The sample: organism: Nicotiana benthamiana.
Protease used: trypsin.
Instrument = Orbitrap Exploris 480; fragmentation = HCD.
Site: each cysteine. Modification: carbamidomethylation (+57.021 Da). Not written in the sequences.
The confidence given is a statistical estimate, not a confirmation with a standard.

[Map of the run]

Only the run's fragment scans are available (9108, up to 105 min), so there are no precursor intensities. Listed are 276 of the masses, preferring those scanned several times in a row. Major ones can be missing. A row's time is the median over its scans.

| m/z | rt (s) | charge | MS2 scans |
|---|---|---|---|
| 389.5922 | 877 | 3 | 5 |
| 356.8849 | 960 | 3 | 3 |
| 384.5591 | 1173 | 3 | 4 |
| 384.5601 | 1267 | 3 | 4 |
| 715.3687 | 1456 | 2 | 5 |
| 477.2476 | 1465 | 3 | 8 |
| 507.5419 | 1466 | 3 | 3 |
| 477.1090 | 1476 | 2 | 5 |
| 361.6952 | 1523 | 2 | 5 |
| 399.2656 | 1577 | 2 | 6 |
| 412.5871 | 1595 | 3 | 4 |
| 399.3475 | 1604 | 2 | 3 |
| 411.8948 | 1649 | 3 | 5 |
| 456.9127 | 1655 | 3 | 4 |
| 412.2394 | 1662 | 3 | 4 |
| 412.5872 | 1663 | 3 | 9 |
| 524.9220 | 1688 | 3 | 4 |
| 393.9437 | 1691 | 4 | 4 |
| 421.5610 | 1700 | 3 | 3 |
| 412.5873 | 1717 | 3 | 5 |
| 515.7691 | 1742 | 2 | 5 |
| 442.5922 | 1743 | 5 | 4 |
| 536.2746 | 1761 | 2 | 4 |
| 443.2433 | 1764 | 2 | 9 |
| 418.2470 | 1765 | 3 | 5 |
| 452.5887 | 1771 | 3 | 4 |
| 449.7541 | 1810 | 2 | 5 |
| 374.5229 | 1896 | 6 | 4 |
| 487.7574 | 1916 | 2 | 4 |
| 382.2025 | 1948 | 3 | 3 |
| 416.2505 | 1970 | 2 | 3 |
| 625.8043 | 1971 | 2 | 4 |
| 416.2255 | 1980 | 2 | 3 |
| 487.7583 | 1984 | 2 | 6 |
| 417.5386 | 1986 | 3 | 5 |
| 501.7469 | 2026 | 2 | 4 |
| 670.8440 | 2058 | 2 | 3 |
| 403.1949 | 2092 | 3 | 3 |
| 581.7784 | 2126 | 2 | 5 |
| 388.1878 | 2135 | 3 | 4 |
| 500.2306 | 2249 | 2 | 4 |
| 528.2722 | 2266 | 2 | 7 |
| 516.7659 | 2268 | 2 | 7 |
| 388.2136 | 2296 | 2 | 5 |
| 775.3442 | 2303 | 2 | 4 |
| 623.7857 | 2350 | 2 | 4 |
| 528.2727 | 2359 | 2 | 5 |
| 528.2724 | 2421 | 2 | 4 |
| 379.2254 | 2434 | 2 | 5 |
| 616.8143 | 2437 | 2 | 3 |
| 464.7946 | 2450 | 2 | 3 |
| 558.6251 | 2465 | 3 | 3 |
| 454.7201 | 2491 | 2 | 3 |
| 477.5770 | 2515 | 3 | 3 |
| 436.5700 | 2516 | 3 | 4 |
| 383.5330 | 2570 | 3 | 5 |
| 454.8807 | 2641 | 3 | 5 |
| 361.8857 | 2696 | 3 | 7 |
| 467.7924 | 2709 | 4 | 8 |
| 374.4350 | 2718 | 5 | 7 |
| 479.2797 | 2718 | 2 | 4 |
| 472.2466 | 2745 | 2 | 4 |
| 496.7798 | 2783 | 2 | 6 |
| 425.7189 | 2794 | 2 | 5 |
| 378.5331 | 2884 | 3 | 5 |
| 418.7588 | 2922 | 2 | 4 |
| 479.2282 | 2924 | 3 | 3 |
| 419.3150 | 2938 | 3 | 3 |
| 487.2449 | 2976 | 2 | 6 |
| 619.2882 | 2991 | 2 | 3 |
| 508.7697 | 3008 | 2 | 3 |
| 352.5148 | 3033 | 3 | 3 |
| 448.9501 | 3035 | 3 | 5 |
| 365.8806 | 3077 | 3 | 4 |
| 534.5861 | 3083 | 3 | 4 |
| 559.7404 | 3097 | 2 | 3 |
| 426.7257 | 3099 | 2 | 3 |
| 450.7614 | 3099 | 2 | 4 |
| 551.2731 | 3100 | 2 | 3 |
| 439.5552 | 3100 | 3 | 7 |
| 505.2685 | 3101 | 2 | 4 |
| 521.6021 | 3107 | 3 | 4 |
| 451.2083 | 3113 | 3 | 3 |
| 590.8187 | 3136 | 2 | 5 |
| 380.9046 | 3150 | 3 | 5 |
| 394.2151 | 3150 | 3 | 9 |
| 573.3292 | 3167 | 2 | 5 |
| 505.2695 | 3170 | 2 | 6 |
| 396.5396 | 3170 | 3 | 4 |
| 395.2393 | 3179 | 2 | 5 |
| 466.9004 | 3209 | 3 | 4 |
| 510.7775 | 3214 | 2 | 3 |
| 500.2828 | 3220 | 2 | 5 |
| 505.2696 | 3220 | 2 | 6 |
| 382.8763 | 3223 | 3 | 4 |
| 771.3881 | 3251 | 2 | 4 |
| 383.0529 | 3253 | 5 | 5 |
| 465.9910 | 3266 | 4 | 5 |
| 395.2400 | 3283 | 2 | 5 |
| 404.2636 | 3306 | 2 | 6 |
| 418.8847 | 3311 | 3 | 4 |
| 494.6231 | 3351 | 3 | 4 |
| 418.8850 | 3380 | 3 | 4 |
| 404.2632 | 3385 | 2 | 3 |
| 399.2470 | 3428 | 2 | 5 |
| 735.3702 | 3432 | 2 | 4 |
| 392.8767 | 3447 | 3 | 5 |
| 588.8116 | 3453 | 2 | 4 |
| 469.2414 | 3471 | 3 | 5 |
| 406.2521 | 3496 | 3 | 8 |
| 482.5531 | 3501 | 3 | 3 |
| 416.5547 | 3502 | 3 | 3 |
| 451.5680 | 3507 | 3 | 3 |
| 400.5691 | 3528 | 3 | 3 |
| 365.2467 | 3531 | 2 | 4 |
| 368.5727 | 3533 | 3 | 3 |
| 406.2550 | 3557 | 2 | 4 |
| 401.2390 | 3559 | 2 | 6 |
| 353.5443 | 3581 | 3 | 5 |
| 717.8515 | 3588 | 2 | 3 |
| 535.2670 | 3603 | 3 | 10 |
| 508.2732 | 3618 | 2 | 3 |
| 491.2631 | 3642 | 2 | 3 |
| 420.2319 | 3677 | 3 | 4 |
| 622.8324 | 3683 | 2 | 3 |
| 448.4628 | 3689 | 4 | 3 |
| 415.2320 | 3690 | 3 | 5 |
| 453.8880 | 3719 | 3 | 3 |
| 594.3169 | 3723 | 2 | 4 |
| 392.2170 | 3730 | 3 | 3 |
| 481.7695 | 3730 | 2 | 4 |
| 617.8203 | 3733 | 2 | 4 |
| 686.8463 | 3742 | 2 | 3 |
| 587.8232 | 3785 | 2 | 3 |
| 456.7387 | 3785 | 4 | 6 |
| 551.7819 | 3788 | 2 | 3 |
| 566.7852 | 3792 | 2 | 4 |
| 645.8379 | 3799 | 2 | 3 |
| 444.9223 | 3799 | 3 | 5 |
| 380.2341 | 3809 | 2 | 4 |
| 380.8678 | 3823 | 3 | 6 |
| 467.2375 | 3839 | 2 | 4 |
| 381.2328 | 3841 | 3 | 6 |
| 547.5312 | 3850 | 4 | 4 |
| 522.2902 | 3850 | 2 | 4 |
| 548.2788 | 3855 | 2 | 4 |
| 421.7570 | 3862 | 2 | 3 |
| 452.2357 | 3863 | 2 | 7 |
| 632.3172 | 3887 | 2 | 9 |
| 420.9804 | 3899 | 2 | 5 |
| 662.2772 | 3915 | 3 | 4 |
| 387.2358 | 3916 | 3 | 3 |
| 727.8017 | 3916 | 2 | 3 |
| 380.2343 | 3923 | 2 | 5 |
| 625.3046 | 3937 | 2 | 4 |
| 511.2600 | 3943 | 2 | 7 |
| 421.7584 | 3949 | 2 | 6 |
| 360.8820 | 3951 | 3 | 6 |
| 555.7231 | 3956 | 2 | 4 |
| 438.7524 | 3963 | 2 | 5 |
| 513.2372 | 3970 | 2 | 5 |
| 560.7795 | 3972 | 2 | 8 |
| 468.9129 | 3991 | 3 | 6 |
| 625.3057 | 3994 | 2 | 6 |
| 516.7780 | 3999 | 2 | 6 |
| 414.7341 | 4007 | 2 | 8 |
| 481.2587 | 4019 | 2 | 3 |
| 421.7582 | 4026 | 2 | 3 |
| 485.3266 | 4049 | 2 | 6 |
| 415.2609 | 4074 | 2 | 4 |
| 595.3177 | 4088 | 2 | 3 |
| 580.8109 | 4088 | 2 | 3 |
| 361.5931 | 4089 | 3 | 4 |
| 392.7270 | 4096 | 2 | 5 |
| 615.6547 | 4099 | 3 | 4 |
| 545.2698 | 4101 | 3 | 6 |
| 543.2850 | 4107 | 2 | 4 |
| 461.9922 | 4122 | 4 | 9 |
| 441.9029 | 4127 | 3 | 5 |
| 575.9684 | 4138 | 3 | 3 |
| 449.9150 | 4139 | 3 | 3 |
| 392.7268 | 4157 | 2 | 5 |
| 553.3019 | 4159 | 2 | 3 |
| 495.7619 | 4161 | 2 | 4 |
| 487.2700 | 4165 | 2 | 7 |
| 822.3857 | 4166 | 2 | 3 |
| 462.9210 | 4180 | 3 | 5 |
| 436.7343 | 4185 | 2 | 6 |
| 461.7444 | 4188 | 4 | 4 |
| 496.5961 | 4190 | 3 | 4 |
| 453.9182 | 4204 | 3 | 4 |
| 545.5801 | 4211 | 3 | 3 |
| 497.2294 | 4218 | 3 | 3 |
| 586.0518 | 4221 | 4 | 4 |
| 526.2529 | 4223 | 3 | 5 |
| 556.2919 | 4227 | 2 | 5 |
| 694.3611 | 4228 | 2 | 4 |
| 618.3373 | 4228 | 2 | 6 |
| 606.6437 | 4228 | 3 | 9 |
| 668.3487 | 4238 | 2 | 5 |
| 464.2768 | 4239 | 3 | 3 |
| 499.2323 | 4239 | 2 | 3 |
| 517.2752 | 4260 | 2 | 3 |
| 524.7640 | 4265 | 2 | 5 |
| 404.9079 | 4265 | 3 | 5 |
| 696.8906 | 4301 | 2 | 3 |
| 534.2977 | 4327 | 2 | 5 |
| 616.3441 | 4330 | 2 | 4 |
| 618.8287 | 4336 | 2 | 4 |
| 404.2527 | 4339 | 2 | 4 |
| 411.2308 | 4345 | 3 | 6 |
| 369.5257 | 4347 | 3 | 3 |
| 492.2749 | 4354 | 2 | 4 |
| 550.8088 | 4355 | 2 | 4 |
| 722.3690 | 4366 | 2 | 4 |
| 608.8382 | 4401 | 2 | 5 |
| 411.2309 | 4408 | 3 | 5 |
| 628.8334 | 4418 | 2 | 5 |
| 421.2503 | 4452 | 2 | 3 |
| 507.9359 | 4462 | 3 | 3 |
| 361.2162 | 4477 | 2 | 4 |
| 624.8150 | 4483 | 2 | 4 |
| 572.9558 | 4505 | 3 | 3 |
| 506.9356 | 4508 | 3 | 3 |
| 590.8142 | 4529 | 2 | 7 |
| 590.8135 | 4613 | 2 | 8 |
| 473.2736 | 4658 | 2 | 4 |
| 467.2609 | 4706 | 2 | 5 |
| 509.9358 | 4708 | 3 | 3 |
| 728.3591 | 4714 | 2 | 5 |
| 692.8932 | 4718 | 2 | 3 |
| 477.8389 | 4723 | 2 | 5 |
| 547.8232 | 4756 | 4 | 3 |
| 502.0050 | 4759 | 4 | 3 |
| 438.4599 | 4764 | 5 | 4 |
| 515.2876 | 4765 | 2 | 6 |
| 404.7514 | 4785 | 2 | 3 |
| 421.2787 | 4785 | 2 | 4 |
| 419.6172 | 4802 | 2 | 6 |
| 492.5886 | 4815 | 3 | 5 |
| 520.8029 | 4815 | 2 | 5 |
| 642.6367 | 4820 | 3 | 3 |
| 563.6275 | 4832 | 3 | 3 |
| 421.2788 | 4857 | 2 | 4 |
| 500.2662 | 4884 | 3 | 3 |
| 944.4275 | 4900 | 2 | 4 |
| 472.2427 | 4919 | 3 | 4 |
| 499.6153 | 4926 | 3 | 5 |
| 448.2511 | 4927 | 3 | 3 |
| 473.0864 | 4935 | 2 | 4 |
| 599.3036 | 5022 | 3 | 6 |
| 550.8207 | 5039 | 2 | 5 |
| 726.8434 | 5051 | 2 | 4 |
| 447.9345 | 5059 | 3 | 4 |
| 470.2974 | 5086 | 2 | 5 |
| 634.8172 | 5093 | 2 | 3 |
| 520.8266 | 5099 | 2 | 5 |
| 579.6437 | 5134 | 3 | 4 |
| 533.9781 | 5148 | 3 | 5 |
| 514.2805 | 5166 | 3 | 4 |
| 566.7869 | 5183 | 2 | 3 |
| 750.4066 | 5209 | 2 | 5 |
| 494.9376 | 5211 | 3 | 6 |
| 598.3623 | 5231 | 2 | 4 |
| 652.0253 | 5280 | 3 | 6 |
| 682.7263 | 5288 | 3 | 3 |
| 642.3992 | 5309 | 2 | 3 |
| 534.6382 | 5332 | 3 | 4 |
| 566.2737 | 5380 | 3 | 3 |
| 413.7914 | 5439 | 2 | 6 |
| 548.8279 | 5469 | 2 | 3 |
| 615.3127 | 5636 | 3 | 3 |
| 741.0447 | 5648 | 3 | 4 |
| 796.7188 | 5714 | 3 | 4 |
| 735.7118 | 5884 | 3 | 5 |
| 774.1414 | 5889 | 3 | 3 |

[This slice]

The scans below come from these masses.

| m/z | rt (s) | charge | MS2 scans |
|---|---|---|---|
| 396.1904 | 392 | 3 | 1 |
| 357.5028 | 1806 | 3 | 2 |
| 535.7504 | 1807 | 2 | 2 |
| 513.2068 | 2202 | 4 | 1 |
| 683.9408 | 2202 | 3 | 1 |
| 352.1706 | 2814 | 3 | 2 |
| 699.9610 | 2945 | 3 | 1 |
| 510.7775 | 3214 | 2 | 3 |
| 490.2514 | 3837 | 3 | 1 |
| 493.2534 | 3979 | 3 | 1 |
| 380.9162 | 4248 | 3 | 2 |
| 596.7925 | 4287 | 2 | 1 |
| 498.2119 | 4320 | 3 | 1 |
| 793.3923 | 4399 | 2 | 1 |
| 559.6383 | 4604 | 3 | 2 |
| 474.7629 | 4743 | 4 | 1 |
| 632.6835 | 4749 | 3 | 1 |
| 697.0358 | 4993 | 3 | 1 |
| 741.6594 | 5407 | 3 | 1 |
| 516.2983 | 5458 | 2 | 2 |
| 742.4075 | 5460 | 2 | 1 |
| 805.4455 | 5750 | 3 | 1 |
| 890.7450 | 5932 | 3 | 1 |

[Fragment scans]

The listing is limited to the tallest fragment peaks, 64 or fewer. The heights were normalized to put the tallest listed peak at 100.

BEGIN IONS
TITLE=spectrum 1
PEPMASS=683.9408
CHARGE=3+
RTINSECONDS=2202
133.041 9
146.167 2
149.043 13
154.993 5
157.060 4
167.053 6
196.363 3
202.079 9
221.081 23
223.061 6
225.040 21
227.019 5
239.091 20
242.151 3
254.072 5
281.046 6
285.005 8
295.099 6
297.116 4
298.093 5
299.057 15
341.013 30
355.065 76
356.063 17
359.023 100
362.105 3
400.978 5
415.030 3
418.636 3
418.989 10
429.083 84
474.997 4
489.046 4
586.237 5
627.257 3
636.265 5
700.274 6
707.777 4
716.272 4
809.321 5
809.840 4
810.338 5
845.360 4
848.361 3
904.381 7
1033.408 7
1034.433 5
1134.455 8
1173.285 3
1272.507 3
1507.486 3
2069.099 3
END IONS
Peak identities: 133.041 (immonium C(cam)); 202.079 (b(2)); 362.105 (b(3)); 586.237 (y(5)); 627.257 (y(11)-H2O^2); 636.265 (y(11)^2); 716.272 (y(12)^2); 809.321 (y(14)^2); 1033.408 (y(9)); 1134.455 (y(10))
ID: SNCASVCHTEGFNGGHCR
P(correct): 90%

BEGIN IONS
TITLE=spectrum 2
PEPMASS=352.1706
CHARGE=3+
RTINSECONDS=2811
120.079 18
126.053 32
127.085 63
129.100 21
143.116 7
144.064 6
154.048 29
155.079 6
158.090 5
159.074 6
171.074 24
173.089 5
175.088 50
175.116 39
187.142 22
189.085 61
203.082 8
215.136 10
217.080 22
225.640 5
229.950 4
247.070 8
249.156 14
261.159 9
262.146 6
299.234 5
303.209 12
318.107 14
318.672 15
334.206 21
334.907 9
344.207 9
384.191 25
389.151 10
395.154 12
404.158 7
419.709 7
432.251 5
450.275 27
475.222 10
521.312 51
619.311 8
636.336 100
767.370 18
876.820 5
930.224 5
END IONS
Peak identities: 120.079 (immonium F); 158.090 (y(1)-NH3); 175.088 (int AM-CO); 175.116 (y(1)); 189.085 (a(2)); 203.082 (int AM); 217.080 (b(2)); 225.640 (y(3)^2); 247.070 (int MD); 261.159 (y(4)^2); 303.209 (y(2)); 318.107 (int AMD); 318.672 (y(5)^2); 384.191 (y(6)^2); 419.709 (y(7)^2); 450.275 (y(3)); 475.222 (y(8)-H2O^2); 521.312 (y(4)); 619.311 (y(5)-NH3); 636.336 (y(5)); 767.370 (y(6))
ID: SEAMDAFKR
P(correct): 99%

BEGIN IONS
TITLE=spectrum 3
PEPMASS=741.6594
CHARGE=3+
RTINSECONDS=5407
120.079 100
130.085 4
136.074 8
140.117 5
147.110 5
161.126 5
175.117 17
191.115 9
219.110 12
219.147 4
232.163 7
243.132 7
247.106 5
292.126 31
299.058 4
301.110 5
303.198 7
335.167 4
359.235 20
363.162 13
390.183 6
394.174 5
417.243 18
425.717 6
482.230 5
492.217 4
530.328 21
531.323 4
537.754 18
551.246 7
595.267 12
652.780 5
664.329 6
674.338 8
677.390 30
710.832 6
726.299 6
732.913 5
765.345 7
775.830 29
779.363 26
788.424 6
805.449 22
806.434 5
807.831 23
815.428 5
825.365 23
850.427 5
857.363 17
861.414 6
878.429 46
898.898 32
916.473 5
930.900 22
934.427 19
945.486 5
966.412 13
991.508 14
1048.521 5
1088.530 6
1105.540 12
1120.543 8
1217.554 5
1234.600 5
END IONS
Peak identities: 120.079 (immonium F); 136.074 (immonium Y); 175.117 (y(1)); 292.126 (b(3)); 335.167 (a(4)); 359.235 (y(3)); 363.162 (b(4)); 492.217 (b(5)-H2O); 537.754 (y(9)^2); 595.267 (y(10)^2); 652.780 (y(11)^2); 674.338 (y(6)); 726.299 (y(12)^2); 775.830 (y(13)-CH4SO^2); 807.831 (y(13)^2); 825.365 (y(14)-CH4SO^2); 857.363 (y(14)^2); 898.898 (y(15)-CH4SO^2); 930.900 (y(15)^2); 966.412 (y(16)^2)
ID: SGFAFVYM(+15.99)DDERDAEDAIR
P(correct): 99%

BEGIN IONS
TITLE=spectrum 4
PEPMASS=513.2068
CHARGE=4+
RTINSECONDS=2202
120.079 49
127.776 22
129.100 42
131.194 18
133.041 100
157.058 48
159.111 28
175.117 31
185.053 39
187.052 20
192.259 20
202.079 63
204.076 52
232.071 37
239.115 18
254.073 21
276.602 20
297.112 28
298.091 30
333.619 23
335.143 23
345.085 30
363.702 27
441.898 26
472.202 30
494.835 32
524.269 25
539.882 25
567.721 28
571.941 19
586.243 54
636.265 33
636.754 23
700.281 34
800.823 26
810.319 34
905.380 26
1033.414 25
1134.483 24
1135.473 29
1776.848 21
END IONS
The same neutral mass as scan 1, in a different charge state and at about the same time. The peaks in common include that scan's b(2), y(5), y(9) and y(11)^2.
Peak identities: 120.079 (immonium F); 133.041 (immonium C(cam)); 175.117 (y(1)); 185.053 (b(2)-NH3); 202.079 (b(2)); 335.143 (y(2)); 345.085 (b(3)-NH3); 472.202 (y(3)); 539.882 (y(14)^3); 586.243 (y(5)); 636.265 (y(11)^2); 700.281 (y(6)); 1033.414 (y(9))
ID: SNCASVCHTEGFNGGHCR
P(correct): 99%

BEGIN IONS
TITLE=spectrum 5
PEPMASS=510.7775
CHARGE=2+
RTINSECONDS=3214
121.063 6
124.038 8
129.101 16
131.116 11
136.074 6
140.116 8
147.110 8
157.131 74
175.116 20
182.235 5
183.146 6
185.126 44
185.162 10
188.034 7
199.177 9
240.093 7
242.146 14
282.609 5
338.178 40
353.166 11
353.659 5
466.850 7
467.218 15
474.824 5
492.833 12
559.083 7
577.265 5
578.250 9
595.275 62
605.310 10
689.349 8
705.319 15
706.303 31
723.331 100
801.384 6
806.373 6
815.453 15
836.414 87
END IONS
Peak identities: 136.074 (immonium Y); 157.131 (a(2)); 175.116 (y(1)); 185.126 (b(2)); 242.146 (int IQ); 338.178 (y(2)); 353.166 (y(5)-H2O^2); 353.659 (y(5)-NH3^2); 467.218 (y(3)); 577.265 (y(4)-H2O); 578.250 (y(4)-NH3); 595.275 (y(4)); 705.319 (y(5)-H2O); 706.303 (y(5)-NH3); 723.331 (y(5)); 836.414 (y(6))
ID: ALIQQEYR
P(correct): 99%

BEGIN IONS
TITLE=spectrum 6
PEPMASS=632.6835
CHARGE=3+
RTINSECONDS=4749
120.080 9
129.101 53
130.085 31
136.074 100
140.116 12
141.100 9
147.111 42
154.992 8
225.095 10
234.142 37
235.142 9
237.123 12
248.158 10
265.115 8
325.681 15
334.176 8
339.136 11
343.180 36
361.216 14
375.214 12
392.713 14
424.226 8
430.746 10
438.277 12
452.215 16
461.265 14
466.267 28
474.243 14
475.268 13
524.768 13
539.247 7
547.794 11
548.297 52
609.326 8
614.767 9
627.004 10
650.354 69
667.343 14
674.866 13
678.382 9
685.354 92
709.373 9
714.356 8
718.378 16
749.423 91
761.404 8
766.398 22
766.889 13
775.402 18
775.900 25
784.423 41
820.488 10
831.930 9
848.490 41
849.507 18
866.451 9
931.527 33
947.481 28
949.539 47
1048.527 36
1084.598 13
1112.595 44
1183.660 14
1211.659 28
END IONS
Peak identities: 129.101 (y(1)-H2O); 130.085 (y(1)-NH3); 136.074 (immonium Y); 141.100 (a(2)); 147.111 (y(1)); 225.095 (int HS); 234.142 (y(2)); 265.115 (int TY); 325.681 (b(6)^2); 334.176 (y(6)-H2O^2); 339.136 (int HSN); 343.180 (y(6)^2); 375.214 (b(7)^2); 392.713 (y(7)^2); 438.277 (b(4)); 461.265 (y(4)); 466.267 (b(9)-H2O^2); 474.243 (y(8)^2); 475.268 (b(9)^2); 524.768 (y(9)^2); 547.794 (b(10)-H2O^2); 548.297 (y(5)); 627.004 (parent-NH3^3); 650.354 (b(6)); 667.343 (y(6)-H2O); 674.866 (b(12)^2); 678.382 (int PIRPDV); 685.354 (y(6)); 709.373 (b(13)-H2O^2); 718.378 (b(13)^2); 749.423 (b(7)); 766.398 (b(14)-H2O^2); 766.889 (b(14)-NH3^2); 775.402 (b(14)^2); 775.900 (b(14)^2+i); 784.423 (y(7)); 848.490 (b(8)); 866.451 (b(16)-H2O^2); 931.527 (b(9)-H2O); 947.481 (y(8)); 949.539 (b(9)); 1048.527 (y(9)); 1084.598 (a(10)); 1112.595 (b(10)); 1183.660 (a(11)); 1211.659 (b(11))
ID: APIRPDVVTYVHSNISK
P(correct): 99%

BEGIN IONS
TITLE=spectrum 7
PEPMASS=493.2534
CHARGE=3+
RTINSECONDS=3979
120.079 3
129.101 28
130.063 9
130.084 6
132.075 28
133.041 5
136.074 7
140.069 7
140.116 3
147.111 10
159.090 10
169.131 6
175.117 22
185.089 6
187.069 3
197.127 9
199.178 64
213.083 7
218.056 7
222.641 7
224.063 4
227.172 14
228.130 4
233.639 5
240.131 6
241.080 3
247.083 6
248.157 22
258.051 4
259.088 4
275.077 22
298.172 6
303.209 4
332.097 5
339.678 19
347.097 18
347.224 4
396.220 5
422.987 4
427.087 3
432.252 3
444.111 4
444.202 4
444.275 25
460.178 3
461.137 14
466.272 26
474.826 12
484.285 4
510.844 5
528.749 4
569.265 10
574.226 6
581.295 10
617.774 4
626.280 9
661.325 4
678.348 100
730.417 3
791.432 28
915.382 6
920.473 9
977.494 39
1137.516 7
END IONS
Peak identities: 133.041 (immonium C(cam)); 136.074 (immonium Y); 175.117 (y(1)); 185.089 (int PD-CO); 187.069 (int GE); 199.178 (a(2)); 213.083 (int PD); 218.056 (int CG); 227.172 (b(2)); 228.130 (int IN); 233.639 (y(3)^2); 247.083 (int NC-CO); 275.077 (int NC); 303.209 (y(2)); 332.097 (int NCG); 339.678 (y(5)^2); 347.097 (int CGE); 396.220 (y(6)^2); 460.178 (int CGEL); 461.137 (int NCGE); 466.272 (y(3)); 569.265 (y(9)^2); 581.295 (y(4)); 617.774 (y(10)-NH3^2); 626.280 (y(10)^2); 661.325 (y(5)-NH3); 678.348 (y(5)); 791.432 (y(6)); 920.473 (y(7)); 977.494 (y(8)); 1137.516 (y(9))
ID: IINCGELPDYKR
P(correct): 99%

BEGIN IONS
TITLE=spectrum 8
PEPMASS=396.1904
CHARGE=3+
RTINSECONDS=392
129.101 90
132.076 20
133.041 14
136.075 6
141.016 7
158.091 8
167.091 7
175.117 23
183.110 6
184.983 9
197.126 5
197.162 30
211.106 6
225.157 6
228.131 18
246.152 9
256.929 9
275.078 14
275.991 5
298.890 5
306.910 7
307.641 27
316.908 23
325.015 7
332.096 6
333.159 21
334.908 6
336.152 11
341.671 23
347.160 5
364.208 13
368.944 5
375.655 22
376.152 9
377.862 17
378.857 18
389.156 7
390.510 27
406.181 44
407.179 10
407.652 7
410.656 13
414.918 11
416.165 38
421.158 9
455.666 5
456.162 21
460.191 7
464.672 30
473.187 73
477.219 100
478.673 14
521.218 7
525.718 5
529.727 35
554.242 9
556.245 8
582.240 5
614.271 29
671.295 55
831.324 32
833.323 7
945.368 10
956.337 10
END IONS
Peak identities: 133.041 (immonium C(cam)); 158.091 (y(1)-NH3); 175.117 (y(1)); 225.157 (b(2)-NH3); 228.131 (int IN); 246.152 (y(2)); 275.078 (int NC); 307.641 (y(5)^2); 332.096 (int NCG); 336.152 (y(6)^2); 347.160 (b(6)-NH3^2); 389.156 (y(3)-NH3); 390.510 (parent-NH3^3); 406.181 (y(3)); 407.652 (y(7)-NH3^2); 416.165 (y(7)^2); 460.191 (y(4)-NH3); 464.672 (y(8)-NH3^2); 473.187 (y(8)^2); 477.219 (y(4)); 521.218 (y(9)-NH3^2); 529.727 (y(9)^2); 556.245 (b(5)-NH3); 614.271 (y(5)); 671.295 (y(6)); 831.324 (y(7)); 945.368 (y(8))
ID: KINCGHACAR
P(correct): 99%

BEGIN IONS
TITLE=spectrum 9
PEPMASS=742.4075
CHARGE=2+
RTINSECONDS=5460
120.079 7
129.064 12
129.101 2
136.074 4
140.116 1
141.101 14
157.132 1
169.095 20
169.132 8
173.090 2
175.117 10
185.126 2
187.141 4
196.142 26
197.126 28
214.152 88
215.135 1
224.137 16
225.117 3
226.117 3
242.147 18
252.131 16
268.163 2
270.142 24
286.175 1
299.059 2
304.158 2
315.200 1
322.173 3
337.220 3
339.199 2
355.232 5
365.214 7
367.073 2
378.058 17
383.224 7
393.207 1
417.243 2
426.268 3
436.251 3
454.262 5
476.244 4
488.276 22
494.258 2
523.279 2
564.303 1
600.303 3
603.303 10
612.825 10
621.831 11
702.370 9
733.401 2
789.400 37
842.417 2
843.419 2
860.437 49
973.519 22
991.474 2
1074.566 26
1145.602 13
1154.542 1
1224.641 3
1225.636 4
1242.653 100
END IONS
Peak identities: 141.101 (int PA-CO); 157.132 (int LA-CO); 169.095 (int PA); 173.090 (int AT); 175.117 (y(1)); 185.126 (int LA); 187.141 (int TL-CO); 197.126 (int TL-H2O); 214.152 (a(2)); 215.135 (int TL); 224.137 (b(2)-H2O); 242.147 (b(2)); 252.131 (int PAT-H2O); 268.163 (int ATL-H2O); 270.142 (int PAT); 286.175 (int ATL); 304.158 (y(2)); 322.173 (b(3)-NH3); 339.199 (b(3)); 383.224 (int IPAT); 393.207 (b(4)-NH3); 417.243 (y(3)); 454.262 (int PATLA); 488.276 (y(4)); 494.258 (b(5)-NH3); 564.303 (y(11)-H2O^2); 603.303 (y(5)); 612.825 (y(12)-H2O^2); 621.831 (y(12)^2); 702.370 (y(6)); 733.401 (parent-H2O^2); 789.400 (y(7)); 860.437 (y(8)); 973.519 (y(9)); 1074.566 (y(10)); 1145.602 (y(11)); 1224.641 (y(12)-H2O); 1225.636 (y(12)-NH3); 1242.653 (y(12))
ID: QIPATLASVDALER
P(correct): 99%

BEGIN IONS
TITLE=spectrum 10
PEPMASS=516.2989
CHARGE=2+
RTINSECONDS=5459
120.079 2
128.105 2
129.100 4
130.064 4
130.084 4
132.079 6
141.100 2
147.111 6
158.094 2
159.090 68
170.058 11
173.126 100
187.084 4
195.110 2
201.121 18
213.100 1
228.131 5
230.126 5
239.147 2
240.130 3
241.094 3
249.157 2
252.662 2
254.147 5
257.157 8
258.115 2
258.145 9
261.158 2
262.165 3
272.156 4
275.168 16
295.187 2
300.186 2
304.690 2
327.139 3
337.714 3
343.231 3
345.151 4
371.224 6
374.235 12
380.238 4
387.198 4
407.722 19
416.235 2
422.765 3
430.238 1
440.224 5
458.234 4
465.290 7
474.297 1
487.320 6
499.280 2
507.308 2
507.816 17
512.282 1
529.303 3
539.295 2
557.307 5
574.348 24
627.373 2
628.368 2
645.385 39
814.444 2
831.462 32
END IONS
Peak identities: 129.100 (y(1)-H2O); 130.084 (y(1)-NH3); 147.111 (y(1)); 159.090 (immonium W); 173.126 (a(2)); 201.121 (b(2)); 228.131 (int VQ); 254.147 (int ASL-H2O); 257.157 (y(2)-H2O); 258.145 (y(2)-NH3); 272.156 (int ASL); 275.168 (y(2)); 300.186 (int SLV); 327.139 (int WAS-H2O); 345.151 (int WAS); 371.224 (int ASLV); 374.235 (y(3)); 387.198 (b(3)); 407.722 (y(7)-NH3^2); 416.235 (y(7)^2); 430.238 (a(4)); 440.224 (b(4)-H2O); 458.234 (b(4)); 487.320 (y(4)); 574.348 (y(5)); 627.373 (y(6)-H2O); 645.385 (y(6)); 814.444 (y(7)-NH3); 831.462 (y(7))
ID: SLWASLVQK
P(correct): 99%

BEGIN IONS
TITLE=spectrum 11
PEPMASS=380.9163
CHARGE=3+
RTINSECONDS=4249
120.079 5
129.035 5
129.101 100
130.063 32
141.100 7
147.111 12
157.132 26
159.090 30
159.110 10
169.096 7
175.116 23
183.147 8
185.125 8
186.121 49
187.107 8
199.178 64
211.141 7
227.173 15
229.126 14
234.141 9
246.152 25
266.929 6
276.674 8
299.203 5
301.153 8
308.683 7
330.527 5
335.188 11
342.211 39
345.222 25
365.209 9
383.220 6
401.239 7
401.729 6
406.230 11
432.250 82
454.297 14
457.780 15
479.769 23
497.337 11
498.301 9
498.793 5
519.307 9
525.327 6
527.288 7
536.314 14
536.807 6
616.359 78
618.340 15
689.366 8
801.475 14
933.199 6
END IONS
Peak identities: 129.101 (y(1)-H2O); 147.111 (y(1)); 199.178 (a(2)); 227.173 (b(2)); 234.141 (y(2)); 299.203 (int LGK); 308.683 (y(6)^2); 335.188 (y(3)); 401.239 (y(8)^2); 454.297 (b(9)^2); 457.780 (y(9)^2); 519.307 (y(5)); 616.359 (y(6)); 801.475 (y(8))
ID: LLLGKPLATSK
P(correct): 99%

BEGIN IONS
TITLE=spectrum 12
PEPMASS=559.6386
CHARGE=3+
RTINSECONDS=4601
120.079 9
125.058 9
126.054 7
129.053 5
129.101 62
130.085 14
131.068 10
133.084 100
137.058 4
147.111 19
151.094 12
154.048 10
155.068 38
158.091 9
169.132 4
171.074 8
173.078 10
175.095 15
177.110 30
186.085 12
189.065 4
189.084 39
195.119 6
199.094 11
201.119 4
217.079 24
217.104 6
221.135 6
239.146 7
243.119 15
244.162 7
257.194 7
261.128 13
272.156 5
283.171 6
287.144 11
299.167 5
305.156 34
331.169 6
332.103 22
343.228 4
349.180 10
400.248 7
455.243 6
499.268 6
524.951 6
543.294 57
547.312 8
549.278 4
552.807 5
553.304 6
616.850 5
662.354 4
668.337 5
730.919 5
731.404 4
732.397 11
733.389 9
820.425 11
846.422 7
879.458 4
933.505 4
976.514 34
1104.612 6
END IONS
Peak identities: 120.079 (immonium F); 129.101 (y(1)-H2O); 130.085 (y(1)-NH3); 147.111 (y(1)); 189.084 (a(2)); 217.079 (b(2)); 287.144 (b(5)^2); 332.103 (b(3)); 343.228 (y(3)); 400.248 (y(4)); 547.312 (y(5)); 552.807 (y(10)^2); 553.304 (y(10)^2+i); 616.850 (y(11)^2); 730.919 (y(13)^2); 732.397 (y(7)); 879.458 (y(8)); 976.514 (y(9)); 1104.612 (y(10))
ID: SEDLKKPFGQFGPVK
P(correct): 99%

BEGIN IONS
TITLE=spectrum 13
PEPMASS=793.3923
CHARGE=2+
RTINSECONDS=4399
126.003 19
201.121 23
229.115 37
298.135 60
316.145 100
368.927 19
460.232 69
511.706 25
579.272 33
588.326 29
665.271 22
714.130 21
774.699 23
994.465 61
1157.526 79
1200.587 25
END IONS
Peak identities: 201.121 (a(2)); 229.115 (b(2)); 298.135 (b(3)-H2O); 316.145 (b(3)); 460.232 (y(4)); 579.272 (y(10)^2); 588.326 (y(5)); 994.465 (y(9)); 1157.526 (y(10))
ID: LDSIYGSFDKPSEK
P(correct): 90%

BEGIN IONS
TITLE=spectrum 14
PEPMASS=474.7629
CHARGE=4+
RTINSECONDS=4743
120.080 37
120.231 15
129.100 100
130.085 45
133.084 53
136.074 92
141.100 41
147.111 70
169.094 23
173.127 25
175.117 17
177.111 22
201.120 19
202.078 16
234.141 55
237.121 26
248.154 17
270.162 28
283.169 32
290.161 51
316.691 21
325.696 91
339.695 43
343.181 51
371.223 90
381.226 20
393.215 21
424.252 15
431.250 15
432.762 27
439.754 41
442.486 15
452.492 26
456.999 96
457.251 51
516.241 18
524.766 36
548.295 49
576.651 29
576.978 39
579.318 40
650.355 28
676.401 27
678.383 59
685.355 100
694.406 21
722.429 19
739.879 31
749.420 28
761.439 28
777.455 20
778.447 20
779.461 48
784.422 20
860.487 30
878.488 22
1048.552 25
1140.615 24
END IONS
The same neutral mass as scan 6, in a different charge state and at about the same time. Recurring here: scan 6's b(7), y(1), y(2), y(5), y(6), y(6)^2, y(7) and y(9)^2.
Peak identities: 129.100 (y(1)-H2O); 130.085 (y(1)-NH3); 136.074 (immonium Y); 141.100 (a(2)); 147.111 (y(1)); 169.094 (b(2)); 234.141 (y(2)); 343.181 (y(6)^2); 456.999 (y(16)^4); 457.251 (y(16)^4+i); 524.766 (y(9)^2); 548.295 (y(5)); 576.651 (y(15)^3); 579.318 (int PIRPD); 650.355 (b(6)); 678.383 (int PIRPDV); 685.355 (y(6)); 749.420 (b(7)); 784.422 (y(7))
ID: APIRPDVVTYVHSNISK
P(correct): 99%

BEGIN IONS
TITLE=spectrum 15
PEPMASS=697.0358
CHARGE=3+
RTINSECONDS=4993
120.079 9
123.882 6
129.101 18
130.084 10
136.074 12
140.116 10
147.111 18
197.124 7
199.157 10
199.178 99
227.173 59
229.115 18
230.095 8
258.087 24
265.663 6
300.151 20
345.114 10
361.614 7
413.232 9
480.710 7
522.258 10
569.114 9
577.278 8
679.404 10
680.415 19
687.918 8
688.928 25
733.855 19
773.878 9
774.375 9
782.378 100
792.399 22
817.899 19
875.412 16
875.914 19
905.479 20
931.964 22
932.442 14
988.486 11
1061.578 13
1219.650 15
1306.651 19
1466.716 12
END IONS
Peak identities: 129.101 (y(1)-H2O); 130.084 (y(1)-NH3); 147.111 (y(1)); 199.178 (a(2)); 227.173 (b(2)); 229.115 (int LD); 230.095 (int PC-CO); 258.087 (int PC); 300.151 (int LDA); 577.278 (y(5)); 733.855 (y(14)^2); 773.878 (y(15)-NH3^2); 774.375 (y(15)-NH3^2+i); 782.378 (y(15)^2); 792.399 (y(7)); 817.899 (y(16)^2); 875.412 (y(17)^2); 875.914 (y(17)^2+i); 905.479 (y(8)); 931.964 (y(18)^2); 988.486 (y(19)^2); 1061.578 (y(10)); 1219.650 (y(12)); 1306.651 (y(13)); 1466.716 (y(14))
ID: ILLDAPCSGTGVISKDESVK
P(correct): 99%

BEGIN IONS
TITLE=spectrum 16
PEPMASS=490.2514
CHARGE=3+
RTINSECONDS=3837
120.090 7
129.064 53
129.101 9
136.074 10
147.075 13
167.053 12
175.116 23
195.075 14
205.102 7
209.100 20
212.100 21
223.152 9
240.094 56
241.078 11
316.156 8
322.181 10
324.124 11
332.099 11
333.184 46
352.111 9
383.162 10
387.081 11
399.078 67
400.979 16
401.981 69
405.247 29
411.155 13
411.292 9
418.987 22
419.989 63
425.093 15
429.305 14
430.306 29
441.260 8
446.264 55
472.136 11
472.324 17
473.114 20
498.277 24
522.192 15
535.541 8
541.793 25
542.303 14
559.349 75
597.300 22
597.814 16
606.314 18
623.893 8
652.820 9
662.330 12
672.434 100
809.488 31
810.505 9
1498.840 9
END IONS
Peak identities: 175.116 (y(1)); 209.100 (int AH); 240.094 (b(2)-H2O); 241.078 (b(2)-NH3); 316.156 (y(3)-NH3); 322.181 (int AHL); 324.124 (int DAH); 333.184 (y(3)); 405.247 (y(7)^2); 411.155 (int SDAH); 411.292 (int LLIA); 446.264 (y(4)); 498.277 (y(9)^2); 541.793 (y(10)^2); 559.349 (y(5)); 606.314 (y(11)^2); 672.434 (y(6)); 809.488 (y(7))
ID: EQESDAHLLIASR
P(correct): 99%

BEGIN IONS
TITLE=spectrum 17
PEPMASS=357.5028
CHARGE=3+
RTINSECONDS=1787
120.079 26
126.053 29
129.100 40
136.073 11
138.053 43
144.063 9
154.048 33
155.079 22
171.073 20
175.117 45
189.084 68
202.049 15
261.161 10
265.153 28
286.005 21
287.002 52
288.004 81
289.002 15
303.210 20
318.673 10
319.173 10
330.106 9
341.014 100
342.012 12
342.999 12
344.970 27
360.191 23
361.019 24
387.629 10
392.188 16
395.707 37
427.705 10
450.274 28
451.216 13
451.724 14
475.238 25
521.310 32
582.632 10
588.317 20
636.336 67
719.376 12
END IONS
Relative to scan 2, this peptide measures about 16.00 Da heavier. Recurring here: scan 2's y(1), y(2), y(3), y(4), y(4)^2, y(5) and y(5)^2. Moved by the same mass, divided by the ion's charge: scan 2's y(6)^2 to 392.188, y(7)^2 to 427.705.
Peak identities: 120.079 (immonium F); 175.117 (y(1)); 189.084 (a(2)); 261.161 (y(4)^2); 303.210 (y(2)); 318.673 (y(5)^2); 360.191 (y(6)-CH4SO^2); 392.188 (y(6)^2); 395.707 (y(7)-CH4SO^2); 427.705 (y(7)^2); 450.274 (y(3)); 521.310 (y(4)); 636.336 (y(5)); 719.376 (y(6)-CH4SO)
ID: SEAM(+15.99)DAFKR
P(correct): 99%

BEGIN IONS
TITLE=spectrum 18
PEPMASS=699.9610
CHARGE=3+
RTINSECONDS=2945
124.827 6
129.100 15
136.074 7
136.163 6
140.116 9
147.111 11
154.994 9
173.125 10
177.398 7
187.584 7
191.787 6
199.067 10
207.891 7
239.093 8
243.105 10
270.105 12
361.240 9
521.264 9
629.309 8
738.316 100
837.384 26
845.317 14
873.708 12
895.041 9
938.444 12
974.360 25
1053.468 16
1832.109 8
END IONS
Peak identities: 129.100 (y(1)-H2O); 147.111 (y(1)); 243.105 (b(3)); 361.240 (y(3)); 521.264 (y(4)); 738.316 (y(6)); 837.384 (y(7)); 845.317 (b(8)); 938.444 (y(8)); 974.360 (b(9)); 1053.468 (y(9))
ID: AGNEKDDDEADTVGCCTLK
P(correct): 99%

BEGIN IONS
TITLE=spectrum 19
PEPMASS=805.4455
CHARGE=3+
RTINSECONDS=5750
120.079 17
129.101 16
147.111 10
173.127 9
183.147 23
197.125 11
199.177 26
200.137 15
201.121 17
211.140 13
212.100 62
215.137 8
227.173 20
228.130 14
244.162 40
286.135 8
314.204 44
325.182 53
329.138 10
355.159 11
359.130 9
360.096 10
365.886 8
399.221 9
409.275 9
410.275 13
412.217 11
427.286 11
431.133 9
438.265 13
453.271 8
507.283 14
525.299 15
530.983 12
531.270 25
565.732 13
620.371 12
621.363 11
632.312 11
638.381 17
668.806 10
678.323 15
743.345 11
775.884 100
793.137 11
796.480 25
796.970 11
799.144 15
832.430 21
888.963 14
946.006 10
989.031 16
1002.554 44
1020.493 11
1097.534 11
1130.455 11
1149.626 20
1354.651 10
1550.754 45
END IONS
Peak identities: 129.101 (y(1)-H2O); 147.111 (y(1)); 183.147 (a(2)); 211.140 (b(2)); 314.204 (int ISI); 325.182 (b(3)); 412.217 (int PNIS); 427.286 (int ISIL); 438.265 (b(4)); 507.283 (b(5)-H2O); 525.299 (b(5)); 531.270 (y(5)); 620.371 (b(6)-H2O); 621.363 (b(6)-NH3); 632.312 (y(6)); 638.381 (b(6)); 743.345 (y(7)-NH3); 775.884 (y(14)^2); 832.430 (y(15)^2); 888.963 (y(16)^2); 989.031 (y(18)^2); 1097.534 (y(10)); 1354.651 (y(12)); 1550.754 (y(14))
ID: IPNISILLPVEQSHIQTPTGEK
P(correct): 90%

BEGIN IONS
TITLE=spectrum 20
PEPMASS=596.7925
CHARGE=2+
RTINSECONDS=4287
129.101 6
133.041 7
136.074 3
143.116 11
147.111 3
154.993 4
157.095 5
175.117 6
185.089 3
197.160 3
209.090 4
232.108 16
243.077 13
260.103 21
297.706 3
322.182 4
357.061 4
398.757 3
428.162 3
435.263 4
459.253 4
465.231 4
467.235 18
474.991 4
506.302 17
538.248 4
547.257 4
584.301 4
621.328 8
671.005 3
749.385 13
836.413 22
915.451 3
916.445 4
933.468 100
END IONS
Peak identities: 133.041 (immonium C(cam)); 157.095 (int PS-CO); 175.117 (y(1)); 185.089 (int PS); 232.108 (a(2)); 260.103 (b(2)); 322.182 (y(2)); 435.263 (y(3)); 467.235 (y(8)^2); 506.302 (y(4)); 538.248 (y(9)-H2O^2); 547.257 (y(9)^2); 621.328 (y(5)); 749.385 (y(6)); 836.413 (y(7)); 915.451 (y(8)-H2O); 916.445 (y(8)-NH3); 933.468 (y(8))
ID: VCPSQDALFR
P(correct): 99%

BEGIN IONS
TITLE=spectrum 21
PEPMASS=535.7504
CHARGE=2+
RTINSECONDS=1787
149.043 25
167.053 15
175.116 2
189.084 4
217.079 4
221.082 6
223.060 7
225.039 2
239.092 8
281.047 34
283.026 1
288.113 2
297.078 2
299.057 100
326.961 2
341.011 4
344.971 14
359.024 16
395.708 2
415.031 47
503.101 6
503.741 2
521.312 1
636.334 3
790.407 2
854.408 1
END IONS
The same neutral mass as scan 17, at another charge and at about the same time. Shared peaks include that scan's y(1), y(4) and y(5).
Peak identities: 175.116 (y(1)); 189.084 (a(2)); 217.079 (b(2)); 288.113 (b(3)); 503.741 (parent-CH4SO^2); 521.312 (y(4)); 636.334 (y(5)); 790.407 (y(7)-CH4SO); 854.408 (y(7))
ID: SEAM(+15.99)DAFKR
P(correct): 90%

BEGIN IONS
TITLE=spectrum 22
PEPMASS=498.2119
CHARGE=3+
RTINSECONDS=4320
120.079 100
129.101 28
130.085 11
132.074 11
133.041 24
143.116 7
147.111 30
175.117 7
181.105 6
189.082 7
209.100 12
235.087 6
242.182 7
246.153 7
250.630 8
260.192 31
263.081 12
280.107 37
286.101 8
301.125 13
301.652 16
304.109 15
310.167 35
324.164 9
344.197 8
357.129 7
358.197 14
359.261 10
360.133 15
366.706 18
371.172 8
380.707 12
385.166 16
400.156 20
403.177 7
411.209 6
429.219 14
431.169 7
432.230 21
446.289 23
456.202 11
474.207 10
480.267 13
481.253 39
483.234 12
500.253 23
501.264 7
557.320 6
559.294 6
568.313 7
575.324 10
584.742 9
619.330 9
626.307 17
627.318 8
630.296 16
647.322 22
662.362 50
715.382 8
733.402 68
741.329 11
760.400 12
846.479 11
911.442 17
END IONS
Peak identities: 120.079 (immonium F); 133.041 (a(1)); 175.117 (y(1)); 246.153 (y(2)); 280.107 (a(2)); 371.172 (y(6)^2); 432.230 (y(3)); 584.742 (y(10)-NH3^2); 626.307 (y(5)); 741.329 (y(6)); 911.442 (y(8))
ID: CFNCGLDGHWAR
P(correct): 50%
Runners-up: CFNCGIDGHWAR 50%
Apparently also in the isolation window: KYHAFLASESVIK (3+), giving 147.111 (y(1)); 260.192 (y(2)); 359.261 (y(3)); 429.219 (b(3)); 446.289 (y(4)); 500.253 (b(4)); 647.322 (b(5)); 662.362 (y(6)); 733.402 (y(7)); 760.400 (b(6)); 846.479 (y(8))

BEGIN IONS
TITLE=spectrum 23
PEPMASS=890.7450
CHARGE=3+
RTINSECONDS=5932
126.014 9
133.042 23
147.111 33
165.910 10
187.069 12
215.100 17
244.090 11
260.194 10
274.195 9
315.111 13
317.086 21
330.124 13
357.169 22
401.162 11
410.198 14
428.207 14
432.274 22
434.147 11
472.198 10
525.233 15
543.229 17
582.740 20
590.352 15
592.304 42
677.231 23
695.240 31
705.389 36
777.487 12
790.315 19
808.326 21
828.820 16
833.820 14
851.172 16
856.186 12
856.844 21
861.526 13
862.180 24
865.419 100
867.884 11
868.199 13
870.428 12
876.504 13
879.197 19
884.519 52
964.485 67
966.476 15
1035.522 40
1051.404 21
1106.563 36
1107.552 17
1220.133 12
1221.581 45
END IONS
Peak identities: 133.042 (immonium C(cam)); 147.111 (y(1)); 187.069 (int AD); 215.100 (int DV); 244.090 (int EN); 260.194 (y(2)); 317.086 (b(3)-H2O); 330.124 (int DVD); 401.162 (int ADVD); 428.207 (int ENLA); 432.274 (y(4)); 434.147 (int CLC); 592.304 (y(5)); 677.231 (b(6)-H2O); 695.240 (b(6)); 705.389 (y(6)); 790.315 (b(7)-H2O); 808.326 (b(7)); 865.419 (y(7)); 964.485 (y(8)); 1035.522 (y(9)); 1051.404 (b(9)); 1106.563 (y(10)); 1221.581 (y(11))
ID: SSCCSLIENLADVDAAVCLCTAIK
P(correct): 99%

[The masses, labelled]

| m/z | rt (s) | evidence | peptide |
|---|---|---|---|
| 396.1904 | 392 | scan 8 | KINCGHACAR |
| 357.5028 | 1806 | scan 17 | SEAM(+15.99)DAFKR |
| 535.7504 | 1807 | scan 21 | SEAM(+15.99)DAFKR |
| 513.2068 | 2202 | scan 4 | SNCASVCHTEGFNGGHCR |
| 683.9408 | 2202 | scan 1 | SNCASVCHTEGFNGGHCR |
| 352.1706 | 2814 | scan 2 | SEAMDAFKR |
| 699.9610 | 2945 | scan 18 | AGNEKDDDEADTVGCCTLK |
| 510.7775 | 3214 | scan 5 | ALIQQEYR |
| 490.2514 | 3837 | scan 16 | EQESDAHLLIASR |
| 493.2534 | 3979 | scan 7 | IINCGELPDYKR |
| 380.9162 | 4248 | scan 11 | LLLGKPLATSK |
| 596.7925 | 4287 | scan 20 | VCPSQDALFR |
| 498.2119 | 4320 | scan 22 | CFNCGLDGHWAR (I or L uncertain) |
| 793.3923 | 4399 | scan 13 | LDSIYGSFDKPSEK |
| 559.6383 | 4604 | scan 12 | SEDLKKPFGQFGPVK |
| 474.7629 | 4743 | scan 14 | APIRPDVVTYVHSNISK |
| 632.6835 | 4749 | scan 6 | APIRPDVVTYVHSNISK |
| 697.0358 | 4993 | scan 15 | ILLDAPCSGTGVISKDESVK |
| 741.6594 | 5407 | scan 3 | SGFAFVYM(+15.99)DDERDAEDAIR |
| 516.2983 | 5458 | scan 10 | SLWASLVQK |
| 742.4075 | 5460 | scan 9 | QIPATLASVDALER |
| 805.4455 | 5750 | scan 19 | IPNISILLPVEQSHIQTPTGEK |
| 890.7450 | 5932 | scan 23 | SSCCSLIENLADVDAAVCLCTAIK |